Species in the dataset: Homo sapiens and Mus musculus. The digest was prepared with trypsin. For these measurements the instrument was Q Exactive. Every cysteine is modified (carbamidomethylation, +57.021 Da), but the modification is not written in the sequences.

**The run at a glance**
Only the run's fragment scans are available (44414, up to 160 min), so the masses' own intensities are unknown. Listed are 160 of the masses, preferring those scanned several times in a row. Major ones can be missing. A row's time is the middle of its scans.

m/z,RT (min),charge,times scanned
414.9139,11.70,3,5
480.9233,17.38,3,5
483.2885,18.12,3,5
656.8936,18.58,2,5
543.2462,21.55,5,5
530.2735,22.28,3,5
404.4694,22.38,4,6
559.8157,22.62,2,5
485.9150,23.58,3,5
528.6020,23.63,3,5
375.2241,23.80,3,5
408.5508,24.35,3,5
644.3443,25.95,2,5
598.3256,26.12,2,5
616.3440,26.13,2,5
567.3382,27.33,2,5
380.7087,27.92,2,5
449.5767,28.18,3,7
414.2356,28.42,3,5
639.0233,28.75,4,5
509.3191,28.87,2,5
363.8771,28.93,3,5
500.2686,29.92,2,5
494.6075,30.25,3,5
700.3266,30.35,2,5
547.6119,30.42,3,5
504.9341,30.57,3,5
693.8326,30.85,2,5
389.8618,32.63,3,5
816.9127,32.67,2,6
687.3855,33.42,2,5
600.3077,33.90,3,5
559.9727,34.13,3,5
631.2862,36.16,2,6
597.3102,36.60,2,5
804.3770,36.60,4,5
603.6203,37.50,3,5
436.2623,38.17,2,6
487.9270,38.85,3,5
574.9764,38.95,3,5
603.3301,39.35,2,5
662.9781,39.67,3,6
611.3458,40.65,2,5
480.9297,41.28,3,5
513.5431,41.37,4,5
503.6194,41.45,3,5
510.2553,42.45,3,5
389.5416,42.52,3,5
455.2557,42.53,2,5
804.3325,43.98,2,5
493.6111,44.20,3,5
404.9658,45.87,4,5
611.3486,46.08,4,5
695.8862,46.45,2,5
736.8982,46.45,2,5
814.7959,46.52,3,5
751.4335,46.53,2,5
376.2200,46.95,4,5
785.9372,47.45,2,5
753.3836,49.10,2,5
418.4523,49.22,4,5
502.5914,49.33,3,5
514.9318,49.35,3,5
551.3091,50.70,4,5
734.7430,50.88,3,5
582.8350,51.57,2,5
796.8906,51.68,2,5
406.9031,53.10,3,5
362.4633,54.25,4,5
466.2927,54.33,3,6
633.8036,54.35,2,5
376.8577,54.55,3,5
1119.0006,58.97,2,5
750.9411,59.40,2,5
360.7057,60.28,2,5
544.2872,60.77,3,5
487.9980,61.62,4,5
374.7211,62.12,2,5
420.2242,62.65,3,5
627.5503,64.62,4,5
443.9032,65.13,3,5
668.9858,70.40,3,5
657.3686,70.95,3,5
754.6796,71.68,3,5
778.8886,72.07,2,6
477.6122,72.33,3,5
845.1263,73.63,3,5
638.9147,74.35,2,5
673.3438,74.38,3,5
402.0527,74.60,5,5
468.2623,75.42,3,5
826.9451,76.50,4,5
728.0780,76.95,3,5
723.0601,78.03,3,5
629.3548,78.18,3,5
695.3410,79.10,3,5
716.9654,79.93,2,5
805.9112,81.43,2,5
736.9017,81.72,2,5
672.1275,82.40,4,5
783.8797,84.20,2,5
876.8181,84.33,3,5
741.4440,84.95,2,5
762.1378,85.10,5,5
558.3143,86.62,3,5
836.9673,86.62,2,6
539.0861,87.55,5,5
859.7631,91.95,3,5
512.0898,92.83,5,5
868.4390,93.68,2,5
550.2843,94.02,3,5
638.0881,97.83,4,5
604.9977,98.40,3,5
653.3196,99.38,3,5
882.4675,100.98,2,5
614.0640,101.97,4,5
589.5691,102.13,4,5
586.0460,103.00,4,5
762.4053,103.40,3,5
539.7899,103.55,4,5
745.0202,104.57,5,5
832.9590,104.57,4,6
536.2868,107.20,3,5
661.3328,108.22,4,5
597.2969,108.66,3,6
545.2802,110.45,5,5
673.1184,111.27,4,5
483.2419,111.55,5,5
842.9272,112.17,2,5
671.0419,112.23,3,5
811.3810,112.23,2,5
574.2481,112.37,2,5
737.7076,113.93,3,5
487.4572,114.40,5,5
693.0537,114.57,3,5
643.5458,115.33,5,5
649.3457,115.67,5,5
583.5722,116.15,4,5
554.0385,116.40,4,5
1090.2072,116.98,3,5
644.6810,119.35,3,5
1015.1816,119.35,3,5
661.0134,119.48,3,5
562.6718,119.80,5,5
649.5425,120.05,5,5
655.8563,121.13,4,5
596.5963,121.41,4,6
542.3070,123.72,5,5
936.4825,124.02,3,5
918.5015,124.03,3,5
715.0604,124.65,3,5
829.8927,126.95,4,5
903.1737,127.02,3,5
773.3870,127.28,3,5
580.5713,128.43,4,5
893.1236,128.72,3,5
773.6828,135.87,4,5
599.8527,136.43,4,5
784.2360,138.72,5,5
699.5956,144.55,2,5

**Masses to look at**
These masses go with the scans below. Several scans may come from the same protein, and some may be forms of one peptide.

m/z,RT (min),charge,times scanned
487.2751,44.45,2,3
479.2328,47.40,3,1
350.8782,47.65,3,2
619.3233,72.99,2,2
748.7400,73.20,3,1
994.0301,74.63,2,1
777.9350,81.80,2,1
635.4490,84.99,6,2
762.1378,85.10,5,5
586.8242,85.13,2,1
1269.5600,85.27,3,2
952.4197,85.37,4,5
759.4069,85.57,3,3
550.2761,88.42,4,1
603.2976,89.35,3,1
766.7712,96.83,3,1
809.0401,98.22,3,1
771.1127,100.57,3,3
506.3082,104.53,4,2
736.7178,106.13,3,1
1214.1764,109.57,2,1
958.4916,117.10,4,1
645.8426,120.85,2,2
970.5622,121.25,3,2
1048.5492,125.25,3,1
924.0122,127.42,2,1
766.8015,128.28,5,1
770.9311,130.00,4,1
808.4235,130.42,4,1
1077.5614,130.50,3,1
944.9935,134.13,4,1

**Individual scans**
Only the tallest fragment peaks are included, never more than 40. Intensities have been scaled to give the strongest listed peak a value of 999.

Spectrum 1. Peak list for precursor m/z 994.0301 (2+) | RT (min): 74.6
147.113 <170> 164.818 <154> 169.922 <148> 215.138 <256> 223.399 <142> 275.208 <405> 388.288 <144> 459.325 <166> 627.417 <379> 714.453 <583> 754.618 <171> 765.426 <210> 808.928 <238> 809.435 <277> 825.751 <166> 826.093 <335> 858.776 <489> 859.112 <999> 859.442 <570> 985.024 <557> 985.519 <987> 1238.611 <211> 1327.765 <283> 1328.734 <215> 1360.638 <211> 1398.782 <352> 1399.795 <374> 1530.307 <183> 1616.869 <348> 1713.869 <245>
Assignments: 147.113 y_1; 215.138 a_2; 275.208 y_2; 388.288 y_3; 459.325 y_4; 627.417 y_6; 714.453 y_7; 765.426 y_14++; 808.928 y_15++; 809.435 y_15++ iso1; 985.024 precursor-H2O++; 985.519 precursor-NH3++; 1327.765 y_12; 1360.638 b_12; 1398.782 y_13; 1399.795 y_13 iso1; 1616.869 y_15
Proposed sequence: ELQSMADQEKISPAALKK
How sure: 0.99

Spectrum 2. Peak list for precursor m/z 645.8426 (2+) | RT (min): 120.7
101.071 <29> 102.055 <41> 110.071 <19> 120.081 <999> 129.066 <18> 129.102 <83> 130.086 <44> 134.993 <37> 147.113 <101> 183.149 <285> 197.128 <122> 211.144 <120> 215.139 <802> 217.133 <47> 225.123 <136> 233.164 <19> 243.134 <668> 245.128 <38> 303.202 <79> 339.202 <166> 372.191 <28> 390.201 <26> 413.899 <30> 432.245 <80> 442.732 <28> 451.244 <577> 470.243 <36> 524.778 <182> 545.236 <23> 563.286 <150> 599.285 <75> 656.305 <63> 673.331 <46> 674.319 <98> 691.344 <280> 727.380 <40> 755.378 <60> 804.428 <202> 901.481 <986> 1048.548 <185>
Assignments: 101.071 immonium Q; 102.055 a_1; 120.081 immonium F; 129.102 y_1-H2O; 130.086 y_1-NH3; 147.113 y_1; 183.149 internal PI-CO; 211.144 internal PI; 215.139 a_2; 217.133 internal FP-CO; 225.123 b_2-H2O; 243.134 b_2; 245.128 internal FP; 303.202 y_3; 339.202 internal PIQ; 372.191 b_3-H2O; 390.201 b_3; 432.245 y_4; 442.732 y_8-NH3++; 451.244 y_8++; 470.243 internal PIQM; 524.778 y_9++; 563.286 y_5; 599.285 internal PIQME; 656.305 internal PIQMEG; 673.331 y_6-H2O; 674.319 y_6-NH3; 691.344 y_6; 804.428 y_7; 901.481 y_8; 1048.548 y_9
Proposed sequence: ELFPIQMEGVK
How sure: 0.99

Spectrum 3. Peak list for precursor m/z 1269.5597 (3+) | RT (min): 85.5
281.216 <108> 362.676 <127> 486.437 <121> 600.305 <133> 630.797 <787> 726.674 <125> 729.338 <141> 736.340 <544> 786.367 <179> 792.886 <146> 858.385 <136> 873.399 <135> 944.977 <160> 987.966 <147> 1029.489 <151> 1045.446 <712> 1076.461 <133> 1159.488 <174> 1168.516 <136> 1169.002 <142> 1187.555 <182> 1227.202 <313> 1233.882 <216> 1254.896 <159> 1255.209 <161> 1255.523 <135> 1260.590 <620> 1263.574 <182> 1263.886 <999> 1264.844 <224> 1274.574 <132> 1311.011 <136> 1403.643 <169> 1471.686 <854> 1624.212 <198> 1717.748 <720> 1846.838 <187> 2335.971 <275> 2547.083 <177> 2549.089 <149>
Assignments: 600.305 y_4; 630.797 y_10++; 729.338 y_5; 736.340 y_12++; 786.367 b_8; 792.886 y_13++; 858.385 y_6; 1029.489 b_11; 1045.446 y_18++; 1159.488 b_25-H2O++; 1168.516 b_25++; 1187.555 b_13; 1260.590 y_10; 1263.574 precursor-H2O+++; 1263.886 precursor-NH3+++; 1274.574 b_14; 1471.686 y_12; 1717.748 b_19; 2335.971 b_25; 2547.083 b_27
Proposed sequence: SSERTPGAATASASGAAEDGACGCLPNPGTFEECHRK
How sure: 0.90

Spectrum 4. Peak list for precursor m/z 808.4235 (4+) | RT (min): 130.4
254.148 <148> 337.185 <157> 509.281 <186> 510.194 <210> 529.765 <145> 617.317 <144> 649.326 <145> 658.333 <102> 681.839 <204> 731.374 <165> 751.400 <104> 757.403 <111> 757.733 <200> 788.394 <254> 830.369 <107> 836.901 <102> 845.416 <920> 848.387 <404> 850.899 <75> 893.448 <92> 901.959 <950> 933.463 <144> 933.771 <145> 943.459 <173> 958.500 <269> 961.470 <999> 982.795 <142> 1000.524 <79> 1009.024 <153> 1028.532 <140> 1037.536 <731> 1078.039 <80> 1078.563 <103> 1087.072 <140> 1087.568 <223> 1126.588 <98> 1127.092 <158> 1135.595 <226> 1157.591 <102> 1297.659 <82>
Assignments: 254.148 internal PVG; 509.281 y_9++; 510.194 b_5; 529.765 b_11++; 617.317 y_11++; 649.326 b_14-H2O++; 658.333 b_14++; 681.839 y_12++; 731.374 y_13++; 757.403 y_21+++; 757.733 y_21+++ iso1; 788.394 y_14++; 830.369 b_9-H2O; 836.901 y_15-NH3++; 845.416 y_15++; 848.387 b_9; 893.448 y_16-NH3++; 901.959 y_16++; 943.459 b_10-H2O; 958.500 y_17++; 961.470 b_10; 1000.524 y_9-NH3; 1009.024 y_18++; 1028.532 y_19-H2O++; 1037.536 y_19++; 1078.563 y_20-NH3++; 1087.072 y_20++; 1087.568 y_20++ iso1; 1126.588 y_21-H2O++; 1127.092 y_21-H2O++ iso1; 1135.595 y_21++; 1157.591 b_12; 1297.659 b_14-H2O
Proposed sequence: EGDAHPLGALPVGTLINNVESEPGRGAQYIR
How sure: 0.90

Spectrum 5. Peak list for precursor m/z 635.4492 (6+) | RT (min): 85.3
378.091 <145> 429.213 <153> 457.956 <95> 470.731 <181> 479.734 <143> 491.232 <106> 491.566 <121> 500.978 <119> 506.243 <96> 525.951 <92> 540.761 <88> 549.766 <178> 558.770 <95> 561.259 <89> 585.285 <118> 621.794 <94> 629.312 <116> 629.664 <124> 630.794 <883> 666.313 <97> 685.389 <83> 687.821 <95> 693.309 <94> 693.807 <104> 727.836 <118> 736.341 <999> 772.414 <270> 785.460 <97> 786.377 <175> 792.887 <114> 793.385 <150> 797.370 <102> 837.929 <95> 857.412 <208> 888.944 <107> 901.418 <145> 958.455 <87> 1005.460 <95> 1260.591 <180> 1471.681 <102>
Assignments: 378.091 internal CGC; 429.213 b_9++; 470.731 b_10-H2O++; 479.734 b_10++; 491.232 y_12+++; 491.566 y_12+++ iso1; 506.243 b_11-H2O++; 549.766 b_12-H2O++; 558.770 b_12++; 561.259 b_5; 585.285 b_13-H2O++; 621.794 y_10-H2O++; 630.794 y_10++; 666.313 b_15++; 687.821 y_11++; 693.309 b_16-NH3++; 693.807 b_16-NH3++ iso1; 727.836 y_12-NH3++; 736.341 y_12++; 786.377 b_8; 792.887 y_13++; 793.385 y_13++ iso1; 857.412 b_9; 901.418 y_15++; 958.455 b_10; 1005.460 y_7; 1260.591 y_10; 1471.681 y_12
Proposed sequence: SSERTPGAATASASGAAEDGACGCLPNPGTFEECHRK via the M+1 peak
How sure: 0.90

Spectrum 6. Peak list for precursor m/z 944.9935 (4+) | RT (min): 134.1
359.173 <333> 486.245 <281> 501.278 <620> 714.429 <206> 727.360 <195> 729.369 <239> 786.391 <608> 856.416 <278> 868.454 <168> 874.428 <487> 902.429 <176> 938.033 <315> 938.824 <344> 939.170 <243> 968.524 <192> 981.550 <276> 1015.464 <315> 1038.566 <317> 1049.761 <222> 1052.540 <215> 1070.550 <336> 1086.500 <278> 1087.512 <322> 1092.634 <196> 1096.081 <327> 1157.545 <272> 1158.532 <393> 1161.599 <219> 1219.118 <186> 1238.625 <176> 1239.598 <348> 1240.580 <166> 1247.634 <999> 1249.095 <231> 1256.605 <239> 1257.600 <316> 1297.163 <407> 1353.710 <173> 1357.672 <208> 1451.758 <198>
Assignments: 714.429 y_7; 727.360 b_7; 856.416 b_8-H2O; 874.428 b_8; 938.033 y_18++; 981.550 y_19++; 1038.566 y_20++; 1052.540 b_10-H2O; 1070.550 b_10; 1092.634 y_10; 1096.081 y_21++; 1161.599 y_22++; 1219.118 y_23++; 1238.625 y_24-H2O++; 1247.634 y_24++; 1297.163 y_25++; 1353.710 y_26++; 1451.758 y_28++
Proposed sequence: QLSPTEAFPVLVGDMDNSGSLNAQVIHQLGPGLRSK via the M+1 peak
How sure: 0.90

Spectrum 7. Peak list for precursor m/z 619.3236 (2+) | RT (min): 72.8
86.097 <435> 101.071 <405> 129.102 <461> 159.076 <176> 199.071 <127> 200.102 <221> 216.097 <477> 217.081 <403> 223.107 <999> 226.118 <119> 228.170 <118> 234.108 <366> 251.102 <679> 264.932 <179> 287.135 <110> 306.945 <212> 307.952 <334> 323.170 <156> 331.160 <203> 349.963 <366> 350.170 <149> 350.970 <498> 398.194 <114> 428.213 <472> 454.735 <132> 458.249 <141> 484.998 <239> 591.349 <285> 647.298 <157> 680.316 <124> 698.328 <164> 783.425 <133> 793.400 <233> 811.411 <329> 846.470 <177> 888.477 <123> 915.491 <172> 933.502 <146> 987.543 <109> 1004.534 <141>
Assignments: 86.097 immonium L/I; 101.071 immonium Q; 159.076 internal SA; 200.102 internal AQ; 216.097 y_2-H2O; 217.081 y_2-NH3; 223.107 a_2; 228.170 internal VK; 234.108 y_2; 251.102 b_2; 287.135 y_3-H2O; 350.170 b_3; 458.249 b_9-H2O++; 591.349 b_5; 647.298 y_7; 846.470 b_8; 888.477 y_9; 915.491 b_9-H2O; 933.502 b_9; 987.543 y_10; 1004.534 b_10
Proposed sequence: SYVKLPSASAQS
How sure: 0.99

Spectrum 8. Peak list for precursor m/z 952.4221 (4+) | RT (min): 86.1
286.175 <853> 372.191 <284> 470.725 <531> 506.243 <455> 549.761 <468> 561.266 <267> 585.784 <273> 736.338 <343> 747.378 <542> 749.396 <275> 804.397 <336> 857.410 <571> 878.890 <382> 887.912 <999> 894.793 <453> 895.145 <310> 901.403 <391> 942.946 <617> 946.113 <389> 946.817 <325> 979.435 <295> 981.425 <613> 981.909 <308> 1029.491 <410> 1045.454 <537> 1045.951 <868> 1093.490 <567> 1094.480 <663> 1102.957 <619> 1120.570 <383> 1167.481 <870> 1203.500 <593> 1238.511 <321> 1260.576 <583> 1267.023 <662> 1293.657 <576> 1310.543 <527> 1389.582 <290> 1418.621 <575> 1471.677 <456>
The same neutral mass as scan 3, in a different charge state. The peaks in common include that scan's b_11, y_10, y_12, y_12++ and y_18++.
Assignments: 470.725 b_10-H2O++; 506.243 b_11-H2O++; 549.761 b_12-H2O++; 561.266 b_5; 585.784 b_13-NH3++; 736.338 y_12++; 857.410 b_9; 878.890 b_20-H2O++; 887.912 b_20++; 901.403 y_15++; 981.425 y_16++; 1029.491 b_11; 1045.454 y_18++; 1045.951 y_18++ iso1; 1102.957 y_19++; 1167.481 y_20++; 1238.511 y_22++; 1260.576 y_10; 1267.023 y_23++; 1310.543 y_24++; 1389.582 y_26++; 1471.677 y_12
Proposed sequence: SSERTPGAATASASGAAEDGACGCLPNPGTFEECHRK
How sure: 0.90

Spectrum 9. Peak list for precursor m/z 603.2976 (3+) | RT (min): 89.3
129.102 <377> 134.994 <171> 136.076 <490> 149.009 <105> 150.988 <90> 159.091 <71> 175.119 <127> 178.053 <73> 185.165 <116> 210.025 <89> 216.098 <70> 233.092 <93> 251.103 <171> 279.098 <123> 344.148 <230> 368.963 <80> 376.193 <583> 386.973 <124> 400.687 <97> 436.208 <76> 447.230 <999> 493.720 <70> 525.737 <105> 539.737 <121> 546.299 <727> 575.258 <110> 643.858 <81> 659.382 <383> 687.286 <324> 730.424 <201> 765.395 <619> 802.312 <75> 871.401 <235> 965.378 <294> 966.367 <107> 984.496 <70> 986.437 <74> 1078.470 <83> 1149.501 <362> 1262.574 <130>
Assignments: 136.076 immonium Y; 175.119 y_1; 251.103 a_2; 279.098 b_2; 376.193 y_4; 447.230 y_5; 539.737 b_9++; 546.299 y_6; 575.258 b_10++; 659.382 y_7; 687.286 internal PCRSAD; 730.424 y_8; 765.395 y_15++; 965.378 b_8; 1078.470 b_9; 1149.501 b_10; 1262.574 b_11
Proposed sequence: YDPCRSADIALVAGGSR
How sure: 0.99

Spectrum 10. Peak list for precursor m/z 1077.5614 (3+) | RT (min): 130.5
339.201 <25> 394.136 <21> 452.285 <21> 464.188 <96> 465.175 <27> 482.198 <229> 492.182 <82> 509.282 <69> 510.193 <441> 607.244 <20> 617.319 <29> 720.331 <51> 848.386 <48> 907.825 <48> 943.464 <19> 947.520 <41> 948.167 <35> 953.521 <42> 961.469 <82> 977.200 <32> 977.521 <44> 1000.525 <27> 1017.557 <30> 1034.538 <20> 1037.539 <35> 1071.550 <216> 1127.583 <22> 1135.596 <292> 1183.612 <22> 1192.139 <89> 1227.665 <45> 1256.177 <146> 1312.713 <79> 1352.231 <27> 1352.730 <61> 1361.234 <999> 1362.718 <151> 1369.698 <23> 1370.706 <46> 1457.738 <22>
The same neutral mass as scan 4, in a different charge state and at about the same time. Shared peaks include that scan's b_5, b_9, b_10, y_9++, y_11++, y_19++ and y_21++.
Assignments: 339.201 internal PLGA; 452.285 internal PLGAL; 482.198 a_5; 492.182 b_5-H2O; 509.282 y_9++; 510.193 b_5; 607.244 b_6; 617.319 y_11++; 720.331 b_7; 848.386 b_9; 943.464 b_10-H2O; 961.469 b_10; 1000.525 y_9-NH3; 1017.557 y_9; 1034.538 y_30+++; 1037.539 y_19++; 1071.550 precursor-H2O+++; 1135.596 y_21++; 1192.139 y_22++; 1227.665 y_23++; 1256.177 y_24++; 1312.713 y_25++; 1352.231 y_26-H2O++; 1352.730 y_26-NH3++; 1361.234 y_26++
Proposed sequence: EGDAHPLGALPVGTLINNVESEPGRGAQYIR
How sure: 0.90

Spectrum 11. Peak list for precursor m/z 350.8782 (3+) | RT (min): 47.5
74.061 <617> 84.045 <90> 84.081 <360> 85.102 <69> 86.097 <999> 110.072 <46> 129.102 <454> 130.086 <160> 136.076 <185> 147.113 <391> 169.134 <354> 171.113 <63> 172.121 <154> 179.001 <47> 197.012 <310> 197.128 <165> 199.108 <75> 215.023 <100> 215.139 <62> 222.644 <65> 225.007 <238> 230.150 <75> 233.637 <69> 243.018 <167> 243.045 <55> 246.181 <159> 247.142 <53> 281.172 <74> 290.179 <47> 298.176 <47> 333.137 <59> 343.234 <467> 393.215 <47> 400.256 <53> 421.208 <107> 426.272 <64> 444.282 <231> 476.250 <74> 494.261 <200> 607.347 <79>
Assignments: 74.061 y_1++; 84.081 immonium K-NH3; 86.097 immonium L/I; 129.102 y_1-H2O; 130.086 y_1-NH3; 136.076 immonium Y; 147.113 y_1; 169.134 internal PV-CO; 171.113 internal TP-CO; 172.121 y_3++; 197.128 internal PV; 199.108 internal TP; 215.139 internal TI; 222.644 y_4++; 230.150 b_2; 246.181 y_2; 298.176 internal TPV; 343.234 y_3; 393.215 b_3; 426.272 y_4-H2O; 444.282 y_4; 476.250 b_4-H2O; 494.261 b_4; 607.347 b_5
Proposed sequence: TKYTITPVK
How sure: 0.99

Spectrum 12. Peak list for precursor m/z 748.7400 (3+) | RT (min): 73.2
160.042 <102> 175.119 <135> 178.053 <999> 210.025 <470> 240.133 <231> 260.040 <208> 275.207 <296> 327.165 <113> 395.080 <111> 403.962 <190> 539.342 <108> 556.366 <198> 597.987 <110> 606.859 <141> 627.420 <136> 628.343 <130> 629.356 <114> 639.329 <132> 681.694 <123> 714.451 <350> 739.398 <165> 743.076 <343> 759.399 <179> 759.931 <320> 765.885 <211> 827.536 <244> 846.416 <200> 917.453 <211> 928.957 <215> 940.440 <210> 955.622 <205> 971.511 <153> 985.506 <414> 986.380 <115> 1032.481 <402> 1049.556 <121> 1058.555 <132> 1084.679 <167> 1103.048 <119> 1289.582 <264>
Against scan 1, this peptide measures about 257.15 Da heavier. Recurring here: scan 1's y_2, y_6 and y_7.
Assignments: 240.133 internal PAA; 275.207 y_2; 327.165 internal SPAA; 627.420 y_6; 628.343 b_5; 714.451 y_7; 765.885 b_13++; 827.536 y_8; 846.416 b_7; 917.453 b_8; 928.957 b_17++; 985.506 b_18++; 1032.481 b_9; 1049.556 b_19++; 1084.679 y_10; 1289.582 b_11
Proposed sequence: TRELQSMADQEKISPAALKK
How sure: 0.99

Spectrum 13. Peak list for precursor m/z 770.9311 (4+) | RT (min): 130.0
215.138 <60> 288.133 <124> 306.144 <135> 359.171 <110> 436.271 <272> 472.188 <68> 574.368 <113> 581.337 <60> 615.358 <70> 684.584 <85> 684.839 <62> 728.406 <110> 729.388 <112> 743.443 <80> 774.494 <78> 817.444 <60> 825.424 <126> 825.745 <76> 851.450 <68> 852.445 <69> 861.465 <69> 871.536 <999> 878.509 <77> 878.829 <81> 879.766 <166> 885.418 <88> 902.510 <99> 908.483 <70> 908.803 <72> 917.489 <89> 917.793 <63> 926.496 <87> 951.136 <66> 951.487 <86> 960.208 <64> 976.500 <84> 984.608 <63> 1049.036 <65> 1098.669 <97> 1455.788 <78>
Assignments: 288.133 b_3-H2O; 306.144 b_3; 359.171 b_4-H2O; 436.271 y_8++; 472.188 internal PEMN; 574.368 y_5; 615.358 y_11++; 728.406 y_13++; 774.494 y_7; 871.536 y_8; 878.509 y_25+++; 917.489 b_19-H2O++; 926.496 b_19++; 984.608 y_9; 1049.036 b_21++; 1098.669 y_10; 1455.788 y_13
Proposed sequence: GFTAAGILSAHKIIASSPEMNLPTVSALRK
How sure: 0.90

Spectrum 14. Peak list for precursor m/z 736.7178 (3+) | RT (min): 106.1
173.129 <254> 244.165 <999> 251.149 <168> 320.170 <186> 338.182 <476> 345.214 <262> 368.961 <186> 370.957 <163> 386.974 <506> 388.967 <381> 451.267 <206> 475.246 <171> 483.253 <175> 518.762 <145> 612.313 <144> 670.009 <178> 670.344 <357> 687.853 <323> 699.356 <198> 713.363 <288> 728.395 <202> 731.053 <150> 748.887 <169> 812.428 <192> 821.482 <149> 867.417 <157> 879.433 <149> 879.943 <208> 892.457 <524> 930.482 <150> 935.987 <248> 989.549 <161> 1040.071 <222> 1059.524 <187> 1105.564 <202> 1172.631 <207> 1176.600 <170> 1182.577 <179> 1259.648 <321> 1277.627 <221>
Assignments: 173.129 a_2; 244.165 y_2; 251.149 internal HL; 320.170 b_3-H2O; 338.182 b_3; 345.214 y_3; 451.267 b_4; 475.246 b_8++; 518.762 b_9++; 670.009 y_17+++; 670.344 y_17+++ iso1; 713.363 b_6; 731.053 precursor-NH3+++; 812.428 b_7; 867.417 b_15-NH3++; 879.433 y_15++; 930.482 y_8; 935.987 y_16++; 1059.524 y_9; 1172.631 y_10; 1259.648 y_11
Proposed sequence: VTHLFDVHSLEQQSEITPK
How sure: 0.99

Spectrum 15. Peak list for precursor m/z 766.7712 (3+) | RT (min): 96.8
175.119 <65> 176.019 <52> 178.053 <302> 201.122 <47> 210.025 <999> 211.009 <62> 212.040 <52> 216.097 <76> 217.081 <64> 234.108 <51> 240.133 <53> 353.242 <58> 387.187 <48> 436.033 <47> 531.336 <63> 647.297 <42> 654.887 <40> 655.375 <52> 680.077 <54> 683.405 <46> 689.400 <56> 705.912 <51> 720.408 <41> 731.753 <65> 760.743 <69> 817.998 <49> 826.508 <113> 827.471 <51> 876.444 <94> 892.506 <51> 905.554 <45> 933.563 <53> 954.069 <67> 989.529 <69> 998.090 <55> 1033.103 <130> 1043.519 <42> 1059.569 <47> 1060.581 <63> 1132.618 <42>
Assignments: 216.097 y_2-H2O; 217.081 y_2-NH3; 234.108 y_2; 353.242 b_6++; 531.336 b_9++; 647.297 y_7; 705.912 b_12++; 817.998 b_14-NH3++; 826.508 b_14++; 933.563 b_8; 954.069 b_17++; 1033.103 b_19++
Proposed sequence: KIRPLPPMKSYVKLPSASAQS
How sure: 0.90

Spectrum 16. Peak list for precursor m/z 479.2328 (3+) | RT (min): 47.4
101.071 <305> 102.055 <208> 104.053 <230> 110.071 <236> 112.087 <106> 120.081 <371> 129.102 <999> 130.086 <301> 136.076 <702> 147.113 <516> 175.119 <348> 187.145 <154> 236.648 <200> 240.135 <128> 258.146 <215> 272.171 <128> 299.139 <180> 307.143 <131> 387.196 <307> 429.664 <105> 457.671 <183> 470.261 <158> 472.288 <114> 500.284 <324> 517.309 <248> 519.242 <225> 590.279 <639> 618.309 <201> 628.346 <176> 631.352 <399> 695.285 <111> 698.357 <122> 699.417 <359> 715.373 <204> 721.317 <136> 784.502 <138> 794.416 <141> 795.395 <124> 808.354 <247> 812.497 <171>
Assignments: 101.071 immonium Q; 102.055 immonium E; 104.053 immonium M; 112.087 immonium R-NH3; 129.102 y_1-H2O; 130.086 y_1-NH3; 147.113 y_1; 258.146 y_2-H2O; 387.196 b_3; 472.288 a_4; 500.284 b_4; 519.242 y_4; 590.279 y_5; 628.346 b_5; 698.357 b_6-NH3; 715.373 b_6; 721.317 y_6; 808.354 y_7
Proposed sequence: TRELQSMADQEK
How sure: 0.99

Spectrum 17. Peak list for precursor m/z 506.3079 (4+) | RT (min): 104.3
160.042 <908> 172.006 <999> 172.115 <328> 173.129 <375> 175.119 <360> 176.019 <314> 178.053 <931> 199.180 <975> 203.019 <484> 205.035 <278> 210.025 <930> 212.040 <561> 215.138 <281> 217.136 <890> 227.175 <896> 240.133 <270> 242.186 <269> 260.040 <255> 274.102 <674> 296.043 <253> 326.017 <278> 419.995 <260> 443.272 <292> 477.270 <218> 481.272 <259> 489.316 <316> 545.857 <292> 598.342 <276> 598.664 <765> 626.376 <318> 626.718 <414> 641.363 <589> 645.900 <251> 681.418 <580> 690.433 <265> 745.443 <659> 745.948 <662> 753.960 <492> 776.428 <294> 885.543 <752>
Assignments: 199.180 a_2; 227.175 b_2; 489.316 b_8++; 545.857 b_9++; 645.900 b_11++; 681.418 b_12++; 745.443 b_13++; 745.948 b_13++ iso1
Proposed sequence: ILLKKFPHLAEAQKSSLV
How sure: 0.90

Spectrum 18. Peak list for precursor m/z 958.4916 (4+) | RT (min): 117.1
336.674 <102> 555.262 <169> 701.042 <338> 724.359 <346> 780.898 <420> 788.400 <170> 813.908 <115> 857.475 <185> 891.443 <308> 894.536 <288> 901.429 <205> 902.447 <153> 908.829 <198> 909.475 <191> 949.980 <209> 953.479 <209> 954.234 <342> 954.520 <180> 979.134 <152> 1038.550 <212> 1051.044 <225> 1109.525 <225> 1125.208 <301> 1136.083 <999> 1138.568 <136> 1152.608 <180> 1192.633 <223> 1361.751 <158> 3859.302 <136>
Assignments: 555.262 b_11++; 724.359 b_15++; 780.898 b_16++; 788.400 y_14++; 901.429 b_9; 902.447 y_16++; 949.980 y_17-H2O++; 954.234 precursor-NH3++++; 1109.525 b_11; 1136.083 y_21++; 1192.633 y_22++; 1361.751 y_26++
Proposed sequence: MAVAAREGDAHPLGALPVGTLIN(deam)NVESEPGRGAQYIR
How sure: 0.55

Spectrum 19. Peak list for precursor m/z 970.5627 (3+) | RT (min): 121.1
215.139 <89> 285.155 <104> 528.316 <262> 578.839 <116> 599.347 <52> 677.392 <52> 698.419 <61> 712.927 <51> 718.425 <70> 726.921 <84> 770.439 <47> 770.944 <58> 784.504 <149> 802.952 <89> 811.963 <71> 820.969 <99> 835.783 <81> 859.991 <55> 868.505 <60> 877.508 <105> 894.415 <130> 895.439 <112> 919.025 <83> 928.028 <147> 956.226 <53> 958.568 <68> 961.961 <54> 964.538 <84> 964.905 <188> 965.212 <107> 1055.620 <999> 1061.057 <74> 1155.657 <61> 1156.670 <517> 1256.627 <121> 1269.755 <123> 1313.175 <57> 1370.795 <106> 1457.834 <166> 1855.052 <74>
Assignments: 215.139 b_2; 528.316 y_10++; 578.839 y_11++; 599.347 b_5; 677.392 b_12++; 698.419 b_6; 726.921 b_13++; 770.439 b_14++; 770.944 b_14++ iso1; 784.504 y_7; 811.963 b_15-H2O++; 820.969 b_15++; 868.505 b_16-H2O++; 877.508 b_16++; 919.025 b_17-H2O++; 928.028 b_17++; 958.568 y_9; 1055.620 y_10; 1156.670 y_11; 1269.755 y_12; 1370.795 y_13; 1457.834 y_14; 1855.052 b_17
Proposed sequence: TLLDRVKLESPTVSTLTPSSPGKLLTR
How sure: 0.90

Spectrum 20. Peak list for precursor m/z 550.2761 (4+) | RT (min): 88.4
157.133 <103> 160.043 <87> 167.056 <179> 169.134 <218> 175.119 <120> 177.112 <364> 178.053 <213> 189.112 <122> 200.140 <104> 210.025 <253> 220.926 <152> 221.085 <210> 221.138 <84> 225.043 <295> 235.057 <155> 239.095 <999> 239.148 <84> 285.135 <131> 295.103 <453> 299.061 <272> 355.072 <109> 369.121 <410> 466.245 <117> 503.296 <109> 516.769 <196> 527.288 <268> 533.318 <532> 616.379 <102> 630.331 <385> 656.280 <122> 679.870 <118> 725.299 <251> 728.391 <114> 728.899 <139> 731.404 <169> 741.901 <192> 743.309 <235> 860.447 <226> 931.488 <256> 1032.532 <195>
Assignments: 175.119 y_1; 285.135 b_2; 466.245 y_8++; 503.296 y_4; 516.769 y_9++; 616.379 y_5; 630.331 y_12++; 656.280 b_5; 679.870 y_13++; 725.299 b_6-H2O; 728.391 y_14++; 728.899 y_14++ iso1; 731.404 y_6; 743.309 b_6; 860.447 y_7; 931.488 y_8; 1032.532 y_9
Proposed sequence: FHQDQSPVGGLTAEDIEKAR
How sure: 0.99

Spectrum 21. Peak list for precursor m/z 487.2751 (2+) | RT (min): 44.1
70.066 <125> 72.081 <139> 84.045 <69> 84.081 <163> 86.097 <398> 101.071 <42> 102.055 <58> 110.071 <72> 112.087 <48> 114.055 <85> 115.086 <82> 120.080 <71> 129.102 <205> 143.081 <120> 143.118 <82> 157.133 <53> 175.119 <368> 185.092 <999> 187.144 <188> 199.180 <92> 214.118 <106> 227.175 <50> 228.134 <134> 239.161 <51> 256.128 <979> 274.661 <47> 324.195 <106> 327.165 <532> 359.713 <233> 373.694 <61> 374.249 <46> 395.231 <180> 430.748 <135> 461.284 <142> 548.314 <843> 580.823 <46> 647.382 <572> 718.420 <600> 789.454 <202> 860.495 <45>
Assignments: 72.081 immonium V; 84.081 immonium K-NH3; 112.087 immonium R-NH3; 114.055 b_1; 115.086 internal AA-CO; 143.081 internal AA; 175.119 y_1; 185.092 b_2; 214.118 internal AAA; 228.134 a_3; 256.128 b_3; 274.661 y_5++; 324.195 y_6++; 327.165 b_4; 359.713 y_7++; 374.249 y_3; 395.231 y_8++; 430.748 y_9++; 461.284 y_4; 548.314 y_5; 647.382 y_6; 718.420 y_7; 789.454 y_8; 860.495 y_9
Proposed sequence: (ac)-AAAAVSSAKR
How sure: 0.99

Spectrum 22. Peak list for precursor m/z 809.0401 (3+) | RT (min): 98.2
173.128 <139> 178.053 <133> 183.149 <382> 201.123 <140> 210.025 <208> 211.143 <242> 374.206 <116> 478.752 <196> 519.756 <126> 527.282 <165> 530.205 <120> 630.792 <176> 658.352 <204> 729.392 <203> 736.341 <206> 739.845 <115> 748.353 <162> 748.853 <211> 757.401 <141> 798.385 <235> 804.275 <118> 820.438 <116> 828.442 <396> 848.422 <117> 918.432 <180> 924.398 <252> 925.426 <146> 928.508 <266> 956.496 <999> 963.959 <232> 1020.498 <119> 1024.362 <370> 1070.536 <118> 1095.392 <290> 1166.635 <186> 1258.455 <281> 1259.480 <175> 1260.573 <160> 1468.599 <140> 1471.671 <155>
Assignments: 183.149 internal PL-CO; 211.143 internal PL; 374.206 internal PLY; 478.752 b_9++; 527.282 b_10++; 530.205 y_4; 729.392 b_14++; 757.401 b_7; 804.275 y_6; 828.442 b_8; 928.508 a_9; 956.496 b_9; 1024.362 y_8; 1095.392 y_9; 1166.635 b_11; 1258.455 y_10; 1468.599 y_12
Proposed sequence: MVERGIAAQPLYAGYCNHENM via the M+1 peak
How sure: 0.99

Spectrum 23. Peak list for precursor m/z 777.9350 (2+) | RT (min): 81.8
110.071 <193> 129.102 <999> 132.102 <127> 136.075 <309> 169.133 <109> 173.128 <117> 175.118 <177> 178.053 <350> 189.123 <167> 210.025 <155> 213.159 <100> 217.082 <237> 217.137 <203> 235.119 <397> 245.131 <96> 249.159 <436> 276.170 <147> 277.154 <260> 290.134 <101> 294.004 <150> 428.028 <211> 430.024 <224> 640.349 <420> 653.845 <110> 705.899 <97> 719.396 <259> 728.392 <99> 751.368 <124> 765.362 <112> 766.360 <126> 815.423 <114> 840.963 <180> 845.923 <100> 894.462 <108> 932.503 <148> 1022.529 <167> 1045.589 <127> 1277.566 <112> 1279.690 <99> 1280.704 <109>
Assignments: 110.071 immonium H; 213.159 y_2-H2O; 276.170 b_2; 640.349 y_12++; 653.845 b_12-H2O++; 719.396 b_13++; 932.503 y_9; 1022.529 b_9; 1045.589 y_10; 1279.690 y_12; 1280.704 y_12 iso1
Proposed sequence: KFPHLAEAQKSSLV
How sure: 0.90

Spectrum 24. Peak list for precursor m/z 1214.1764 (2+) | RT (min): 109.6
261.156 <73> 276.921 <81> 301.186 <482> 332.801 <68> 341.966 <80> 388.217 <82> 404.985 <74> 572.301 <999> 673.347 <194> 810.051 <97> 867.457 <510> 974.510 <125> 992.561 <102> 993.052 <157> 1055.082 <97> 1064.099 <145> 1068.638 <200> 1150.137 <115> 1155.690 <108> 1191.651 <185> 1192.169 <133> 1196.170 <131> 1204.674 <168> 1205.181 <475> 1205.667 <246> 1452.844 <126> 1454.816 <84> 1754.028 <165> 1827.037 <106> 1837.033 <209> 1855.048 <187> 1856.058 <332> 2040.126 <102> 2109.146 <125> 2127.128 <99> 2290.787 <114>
Assignments: 301.186 y_3; 388.217 y_4; 572.301 y_6; 673.347 y_7; 974.510 y_10; 992.561 y_19++; 1055.082 b_20-NH3++; 1068.638 b_9; 1155.690 b_10; 1204.674 precursor-H2O++; 1205.181 precursor-NH3++; 1452.844 b_13; 1754.028 b_16; 1837.033 b_17-H2O; 1855.048 b_17; 1856.058 b_17 iso1; 2109.146 b_20-NH3
Proposed sequence: TLLDRVKLESPTVSTLTPSSPGK via the M+1 peak
How sure: 0.90

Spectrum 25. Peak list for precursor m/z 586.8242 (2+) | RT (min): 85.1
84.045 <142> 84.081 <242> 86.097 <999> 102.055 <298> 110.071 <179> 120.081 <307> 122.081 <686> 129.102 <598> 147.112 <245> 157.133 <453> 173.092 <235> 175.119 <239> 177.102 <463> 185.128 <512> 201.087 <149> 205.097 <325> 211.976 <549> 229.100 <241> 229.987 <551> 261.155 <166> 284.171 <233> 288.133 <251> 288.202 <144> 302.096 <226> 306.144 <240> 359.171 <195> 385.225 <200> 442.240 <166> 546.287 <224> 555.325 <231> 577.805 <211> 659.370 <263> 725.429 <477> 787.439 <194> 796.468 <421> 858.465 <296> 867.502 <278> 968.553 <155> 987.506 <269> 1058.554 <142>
Assignments: 84.081 immonium K-NH3; 86.097 immonium L/I; 110.071 immonium H; 120.081 immonium F; 129.102 y_1-H2O; 147.112 y_1; 173.092 internal TA; 177.102 a_2; 205.097 b_2; 284.171 y_2; 288.133 b_3-H2O; 306.144 b_3; 359.171 b_4-H2O; 442.240 y_4; 555.325 y_5; 725.429 y_7; 796.468 y_8; 867.502 y_9; 968.553 y_10
Proposed sequence: GFTAAGILSAHK
How sure: 0.99

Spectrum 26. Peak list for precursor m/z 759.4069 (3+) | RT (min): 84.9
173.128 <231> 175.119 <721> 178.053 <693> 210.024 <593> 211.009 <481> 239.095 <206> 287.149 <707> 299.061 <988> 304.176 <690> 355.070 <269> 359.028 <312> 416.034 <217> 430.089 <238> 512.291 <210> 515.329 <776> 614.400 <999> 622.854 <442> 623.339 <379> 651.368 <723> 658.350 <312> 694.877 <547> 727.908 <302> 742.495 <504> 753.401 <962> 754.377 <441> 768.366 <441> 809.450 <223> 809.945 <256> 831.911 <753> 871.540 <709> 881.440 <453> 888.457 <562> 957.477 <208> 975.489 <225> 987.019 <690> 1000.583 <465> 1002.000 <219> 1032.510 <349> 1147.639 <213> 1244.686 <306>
Assignments: 175.119 y_1; 287.149 b_2-NH3; 304.176 b_2; 515.329 y_4; 614.400 y_5; 622.854 y_10++; 651.368 y_11++; 658.350 y_17+++; 694.877 y_12++; 742.495 y_6; 753.401 precursor-H2O+++; 809.450 y_14++; 809.945 y_14++ iso1; 831.911 b_14++; 871.540 y_7; 881.440 b_15++; 888.457 b_7; 957.477 b_8-H2O; 975.489 b_8; 987.019 y_17++; 1000.583 y_8; 1002.000 b_17++; 1032.510 b_9; 1147.639 y_9; 1244.686 y_10
Proposed sequence: FRPEETKSGPFEEKVIQVR
How sure: 0.99

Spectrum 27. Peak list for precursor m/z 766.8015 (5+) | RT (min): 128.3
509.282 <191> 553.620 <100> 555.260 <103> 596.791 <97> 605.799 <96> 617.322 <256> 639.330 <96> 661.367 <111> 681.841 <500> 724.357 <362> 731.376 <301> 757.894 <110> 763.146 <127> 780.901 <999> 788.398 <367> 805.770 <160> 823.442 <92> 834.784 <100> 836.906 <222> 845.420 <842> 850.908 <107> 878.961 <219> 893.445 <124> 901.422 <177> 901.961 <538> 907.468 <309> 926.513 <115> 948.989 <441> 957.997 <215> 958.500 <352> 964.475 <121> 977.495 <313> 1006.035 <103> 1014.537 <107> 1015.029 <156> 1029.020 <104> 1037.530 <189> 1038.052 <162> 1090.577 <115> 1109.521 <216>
Relative to scan 4, the neutral mass is about 599.31 Da heavier. The peaks in common include scan 4's y_11++, y_12++, y_13++, y_14++, y_15++, y_16++, y_17++ and y_19++. Moved by the same mass, divided by the ion's charge: that scan's b_5 to 1109.521 (b_11 here), b_14++ to 957.997 (b_20++ here).
Assignments: 509.282 y_9++; 555.260 b_11++; 617.322 y_11++; 639.330 y_17+++; 681.841 y_12++; 724.357 b_15++; 731.376 y_13++; 780.901 b_16++; 788.398 y_14++; 823.442 b_25+++; 836.906 y_15-NH3++; 845.420 y_15++; 878.961 b_18++; 893.445 y_16-NH3++; 901.422 b_9; 901.961 y_16++; 907.468 b_19++; 948.989 b_20-H2O++; 957.997 b_20++; 958.500 y_17++; 1006.035 b_21-NH3++; 1014.537 b_21++; 1029.020 y_19-NH3++; 1037.530 y_19++; 1109.521 b_11
Proposed sequence: MAVAAREGDAHPLGALPVGTLINNVESEPGRGAQYIR
How sure: 0.90

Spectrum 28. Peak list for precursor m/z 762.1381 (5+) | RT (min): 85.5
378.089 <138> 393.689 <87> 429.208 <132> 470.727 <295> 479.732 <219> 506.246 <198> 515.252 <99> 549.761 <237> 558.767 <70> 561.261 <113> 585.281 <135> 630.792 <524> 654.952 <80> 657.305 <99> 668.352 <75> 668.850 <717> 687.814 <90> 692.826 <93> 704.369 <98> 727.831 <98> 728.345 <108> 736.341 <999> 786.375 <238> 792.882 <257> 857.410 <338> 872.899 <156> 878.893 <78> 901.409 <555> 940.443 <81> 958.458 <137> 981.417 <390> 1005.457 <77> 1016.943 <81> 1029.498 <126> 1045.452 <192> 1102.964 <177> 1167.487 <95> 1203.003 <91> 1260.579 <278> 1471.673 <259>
Same neutral mass as scan 3, at another charge and at about the same time. Recurring here: that scan's b_8, b_11, y_10, y_10++, y_12, y_12++, y_13++ and y_18++.
Assignments: 378.089 internal CGC; 393.689 b_8++; 429.208 b_9++; 470.727 b_10-H2O++; 479.732 b_10++; 506.246 b_11-H2O++; 515.252 b_11++; 549.761 b_12-H2O++; 558.767 b_12++; 561.261 b_5; 585.281 b_13-H2O++; 630.792 y_10++; 657.305 b_15-H2O++; 687.814 y_11++; 692.826 b_16-H2O++; 727.831 y_12-NH3++; 728.345 b_17-H2O++; 736.341 y_12++; 786.375 b_8; 792.882 y_13++; 857.410 b_9; 872.899 y_14++; 878.893 b_20-H2O++; 901.409 y_15++; 940.443 b_10-H2O; 958.458 b_10; 981.417 y_16++; 1005.457 y_7; 1016.943 y_17++; 1029.498 b_11; 1045.452 y_18++; 1102.964 y_19++; 1167.487 y_20++; 1203.003 y_21++; 1260.579 y_10; 1471.673 y_12
Proposed sequence: SSERTPGAATASASGAAEDGACGCLPNPGTFEECHRK
How sure: 0.99

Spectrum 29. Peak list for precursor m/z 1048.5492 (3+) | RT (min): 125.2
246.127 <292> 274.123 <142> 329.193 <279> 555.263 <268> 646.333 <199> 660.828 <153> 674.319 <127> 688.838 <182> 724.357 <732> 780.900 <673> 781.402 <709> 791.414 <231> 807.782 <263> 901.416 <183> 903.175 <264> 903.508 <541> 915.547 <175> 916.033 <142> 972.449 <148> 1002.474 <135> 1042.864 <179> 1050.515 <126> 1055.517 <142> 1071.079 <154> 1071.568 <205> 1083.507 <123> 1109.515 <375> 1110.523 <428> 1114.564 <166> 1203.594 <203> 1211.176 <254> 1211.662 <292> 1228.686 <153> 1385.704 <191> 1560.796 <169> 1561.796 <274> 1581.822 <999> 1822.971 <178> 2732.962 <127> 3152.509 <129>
Assignments: 329.193 y_3; 555.263 b_11++; 674.319 y_6; 688.838 b_14++; 724.357 b_15++; 780.900 b_16++; 781.402 b_16++ iso1; 791.414 y_15++; 901.416 b_9; 972.449 b_10; 1071.079 b_22++; 1109.515 b_11; 1110.523 b_11 iso1; 1385.704 y_13; 1560.796 b_16; 1561.796 b_16 iso1; 1581.822 y_15; 1822.971 y_18
Proposed sequence: MAVAAREGDAHPLGALPVGTLINNVESEPGR via the M+2 peak
How sure: 0.90

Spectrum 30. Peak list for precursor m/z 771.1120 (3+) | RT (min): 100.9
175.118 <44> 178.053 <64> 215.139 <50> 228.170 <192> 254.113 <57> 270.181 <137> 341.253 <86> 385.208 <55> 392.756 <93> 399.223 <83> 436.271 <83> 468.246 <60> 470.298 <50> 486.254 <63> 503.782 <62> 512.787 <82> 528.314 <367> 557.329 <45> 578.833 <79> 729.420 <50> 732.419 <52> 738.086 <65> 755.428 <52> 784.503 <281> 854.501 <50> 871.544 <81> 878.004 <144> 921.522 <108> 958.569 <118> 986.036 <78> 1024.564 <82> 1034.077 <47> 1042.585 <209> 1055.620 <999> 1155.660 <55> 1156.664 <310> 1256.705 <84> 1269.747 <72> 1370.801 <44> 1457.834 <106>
Relative to scan 19, this peptide measures about 598.35 Da lighter. The peaks in common include scan 19's y_9, y_10, y_10++, y_11, y_11++, y_12, y_13 and y_14. Shifted by that mass: that scan's b_17 to 1256.705 (b_12 here).
Assignments: 175.118 y_1; 215.139 internal TL; 228.170 b_2; 341.253 b_3; 385.208 internal SPTV; 392.756 y_7++; 399.223 internal LTPS; 436.271 y_8++; 470.298 b_4; 486.254 internal PTVST; 512.787 b_10-H2O++; 528.314 y_10++; 557.329 b_5; 578.833 y_11++; 729.420 y_14++; 738.086 y_21+++; 755.428 b_7; 784.503 y_7; 854.501 b_8; 871.544 y_8; 878.004 y_17++; 921.522 y_18++; 958.569 y_9; 986.036 y_19++; 1024.564 b_10-H2O; 1034.077 y_20-NH3++; 1042.585 b_10; 1055.620 y_10; 1155.660 b_11; 1156.664 y_11; 1256.705 b_12; 1269.747 y_12; 1370.801 y_13; 1457.834 y_14
Proposed sequence: VKLESPTVSTLTPSSPGKLLTR
How sure: 0.99

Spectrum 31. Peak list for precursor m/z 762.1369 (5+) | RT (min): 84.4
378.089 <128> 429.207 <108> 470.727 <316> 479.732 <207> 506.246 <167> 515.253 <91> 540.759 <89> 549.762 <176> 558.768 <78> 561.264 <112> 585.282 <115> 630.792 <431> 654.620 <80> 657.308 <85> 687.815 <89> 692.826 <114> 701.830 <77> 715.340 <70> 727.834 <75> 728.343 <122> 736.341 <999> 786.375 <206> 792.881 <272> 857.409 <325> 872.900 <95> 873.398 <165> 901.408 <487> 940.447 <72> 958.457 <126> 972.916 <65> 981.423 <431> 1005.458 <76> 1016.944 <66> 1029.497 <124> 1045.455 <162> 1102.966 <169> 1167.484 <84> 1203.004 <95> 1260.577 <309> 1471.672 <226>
Same precursor as scan 28. Shared peaks include scan 28's y_14++, y_15++, y_16++, y_17++, y_18++, y_19++, y_20++ and y_21++.
Assignments: 378.089 internal CGC; 429.207 b_9++; 470.727 b_10-H2O++; 479.732 b_10++; 506.246 b_11-H2O++; 515.253 b_11++; 549.762 b_12-H2O++; 558.768 b_12++; 561.264 b_5; 585.282 b_13-H2O++; 630.792 y_10++; 654.620 y_16+++; 657.308 b_15-H2O++; 687.815 y_11++; 692.826 b_16-H2O++; 701.830 b_16++; 715.340 b_7; 727.834 y_12-NH3++; 728.343 b_17-H2O++; 736.341 y_12++; 786.375 b_8; 792.881 y_13++; 857.409 b_9; 872.900 y_14++; 873.398 y_14++ iso1; 901.408 y_15++; 940.447 b_10-H2O; 958.457 b_10; 972.916 y_16-NH3++; 981.423 y_16++; 1005.458 y_7; 1016.944 y_17++; 1029.497 b_11; 1045.455 y_18++; 1102.966 y_19++; 1167.484 y_20++; 1203.004 y_21++; 1260.577 y_10; 1471.672 y_12
Proposed sequence: SSERTPGAATASASGAAEDGACGCLPNPGTFEECHRK
How sure: 0.99

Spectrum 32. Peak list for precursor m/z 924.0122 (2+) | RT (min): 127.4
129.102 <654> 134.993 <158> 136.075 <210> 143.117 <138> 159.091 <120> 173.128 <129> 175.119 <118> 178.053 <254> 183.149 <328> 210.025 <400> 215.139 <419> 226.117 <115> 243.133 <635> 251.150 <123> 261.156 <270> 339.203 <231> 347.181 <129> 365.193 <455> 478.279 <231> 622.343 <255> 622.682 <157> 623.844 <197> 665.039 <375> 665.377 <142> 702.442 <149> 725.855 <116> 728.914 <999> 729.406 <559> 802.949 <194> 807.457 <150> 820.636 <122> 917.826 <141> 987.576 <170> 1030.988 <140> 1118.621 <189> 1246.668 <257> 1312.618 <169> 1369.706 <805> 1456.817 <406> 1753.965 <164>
Assignments: 129.102 y_1-H2O; 215.139 a_2; 243.133 b_2; 261.156 y_2; 339.203 internal PIQ; 623.844 y_11++; 702.442 y_6; 728.914 y_13++; 987.576 y_9; 1118.621 y_10; 1246.668 y_11; 1456.817 y_13
Proposed sequence: ELFPIQMEGVKLTVNK via the M+1 peak
How sure: 0.90

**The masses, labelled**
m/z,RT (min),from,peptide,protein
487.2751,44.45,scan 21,(ac)-AAAAVSSAKR,MTHFS
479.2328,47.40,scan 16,TRELQSMADQEK,PYCR2
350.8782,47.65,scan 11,TKYTITPVK,MRPL2
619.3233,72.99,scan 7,SYVKLPSASAQS,MRPL2
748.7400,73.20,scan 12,TRELQSMADQEKISPAALKK,PYCR2
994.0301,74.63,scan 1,ELQSMADQEKISPAALKK,PYCR2
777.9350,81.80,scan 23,KFPHLAEAQKSSLV,MRPL47
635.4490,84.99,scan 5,SSERTPGAATASASGAAEDGACGCLPNPGTFEECHRK via the M+1 peak,TOMM40
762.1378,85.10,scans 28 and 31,SSERTPGAATASASGAAEDGACGCLPNPGTFEECHRK,TOMM40
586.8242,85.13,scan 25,GFTAAGILSAHK,PYCR2
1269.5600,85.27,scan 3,SSERTPGAATASASGAAEDGACGCLPNPGTFEECHRK,TOMM40
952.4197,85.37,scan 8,SSERTPGAATASASGAAEDGACGCLPNPGTFEECHRK,TOMM40
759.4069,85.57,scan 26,FRPEETKSGPFEEKVIQVR,MRPL2
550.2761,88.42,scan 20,FHQDQSPVGGLTAEDIEKAR,COQ8A
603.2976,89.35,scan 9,YDPCRSADIALVAGGSR,MRPL2
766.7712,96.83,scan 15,KIRPLPPMKSYVKLPSASAQS,MRPL2
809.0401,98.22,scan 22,MVERGIAAQPLYAGYCNHENM via the M+1 peak,HEXB
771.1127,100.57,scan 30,VKLESPTVSTLTPSSPGKLLTR,PYCR2
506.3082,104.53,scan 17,ILLKKFPHLAEAQKSSLV,MRPL47
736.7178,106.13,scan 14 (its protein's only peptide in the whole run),VTHLFDVHSLEQQSEITPK,USP30 (rests on one peptide)
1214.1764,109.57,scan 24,TLLDRVKLESPTVSTLTPSSPGK via the M+1 peak,PYCR2
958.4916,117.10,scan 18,MAVAAREGDAHPLGALPVGTLIN(deam)NVESEPGRGAQYIR (uncertain),"MRPL2, if the peptide is right"
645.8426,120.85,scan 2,ELFPIQMEGVK,TOMM40
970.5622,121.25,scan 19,TLLDRVKLESPTVSTLTPSSPGKLLTR,PYCR2
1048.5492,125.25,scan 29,MAVAAREGDAHPLGALPVGTLINNVESEPGR via the M+2 peak,MRPL2
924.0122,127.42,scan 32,ELFPIQMEGVKLTVNK via the M+1 peak,TOMM40
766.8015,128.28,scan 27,MAVAAREGDAHPLGALPVGTLINNVESEPGRGAQYIR,MRPL2
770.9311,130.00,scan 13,GFTAAGILSAHKIIASSPEMNLPTVSALRK,PYCR2
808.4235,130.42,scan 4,EGDAHPLGALPVGTLINNVESEPGRGAQYIR,MRPL2
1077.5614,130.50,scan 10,EGDAHPLGALPVGTLINNVESEPGRGAQYIR,MRPL2
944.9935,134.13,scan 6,QLSPTEAFPVLVGDMDNSGSLNAQVIHQLGPGLRSK via the M+1 peak,TOMM40

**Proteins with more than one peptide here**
- Scans 1, 12, 13, 16, 19, 24, 25 and 30: 8 peptides of Pyrroline-5-carboxylate reductase 2 (PYCR2, Q96C36). These scans cover residues 18-47 and 265-311 of its 320 residues.
- Scans 2, 3, 5, 6, 8, 28, 31 and 32: 4 peptides of Mitochondrial import receptor subunit TOM40 homolog (TOMM40, O96008). These scans cover residues 53-89, 92-107 and 140-175 of its 361 residues.
- Scans 4, 7, 9, 10, 11, 15, 26, 27 and 29: 8 peptides of Large ribosomal subunit protein uL2m (MRPL2, Q5T653). These scans cover residues 70-78, 112-147, 172-208 and 285-305 of its 305 residues. Scan 18 may belong here too.
- Scans 17 and 23: 2 peptides of Large ribosomal subunit protein uL29m (MRPL47, Q9HD33). These scans cover residues 233-250 of its 250 residues.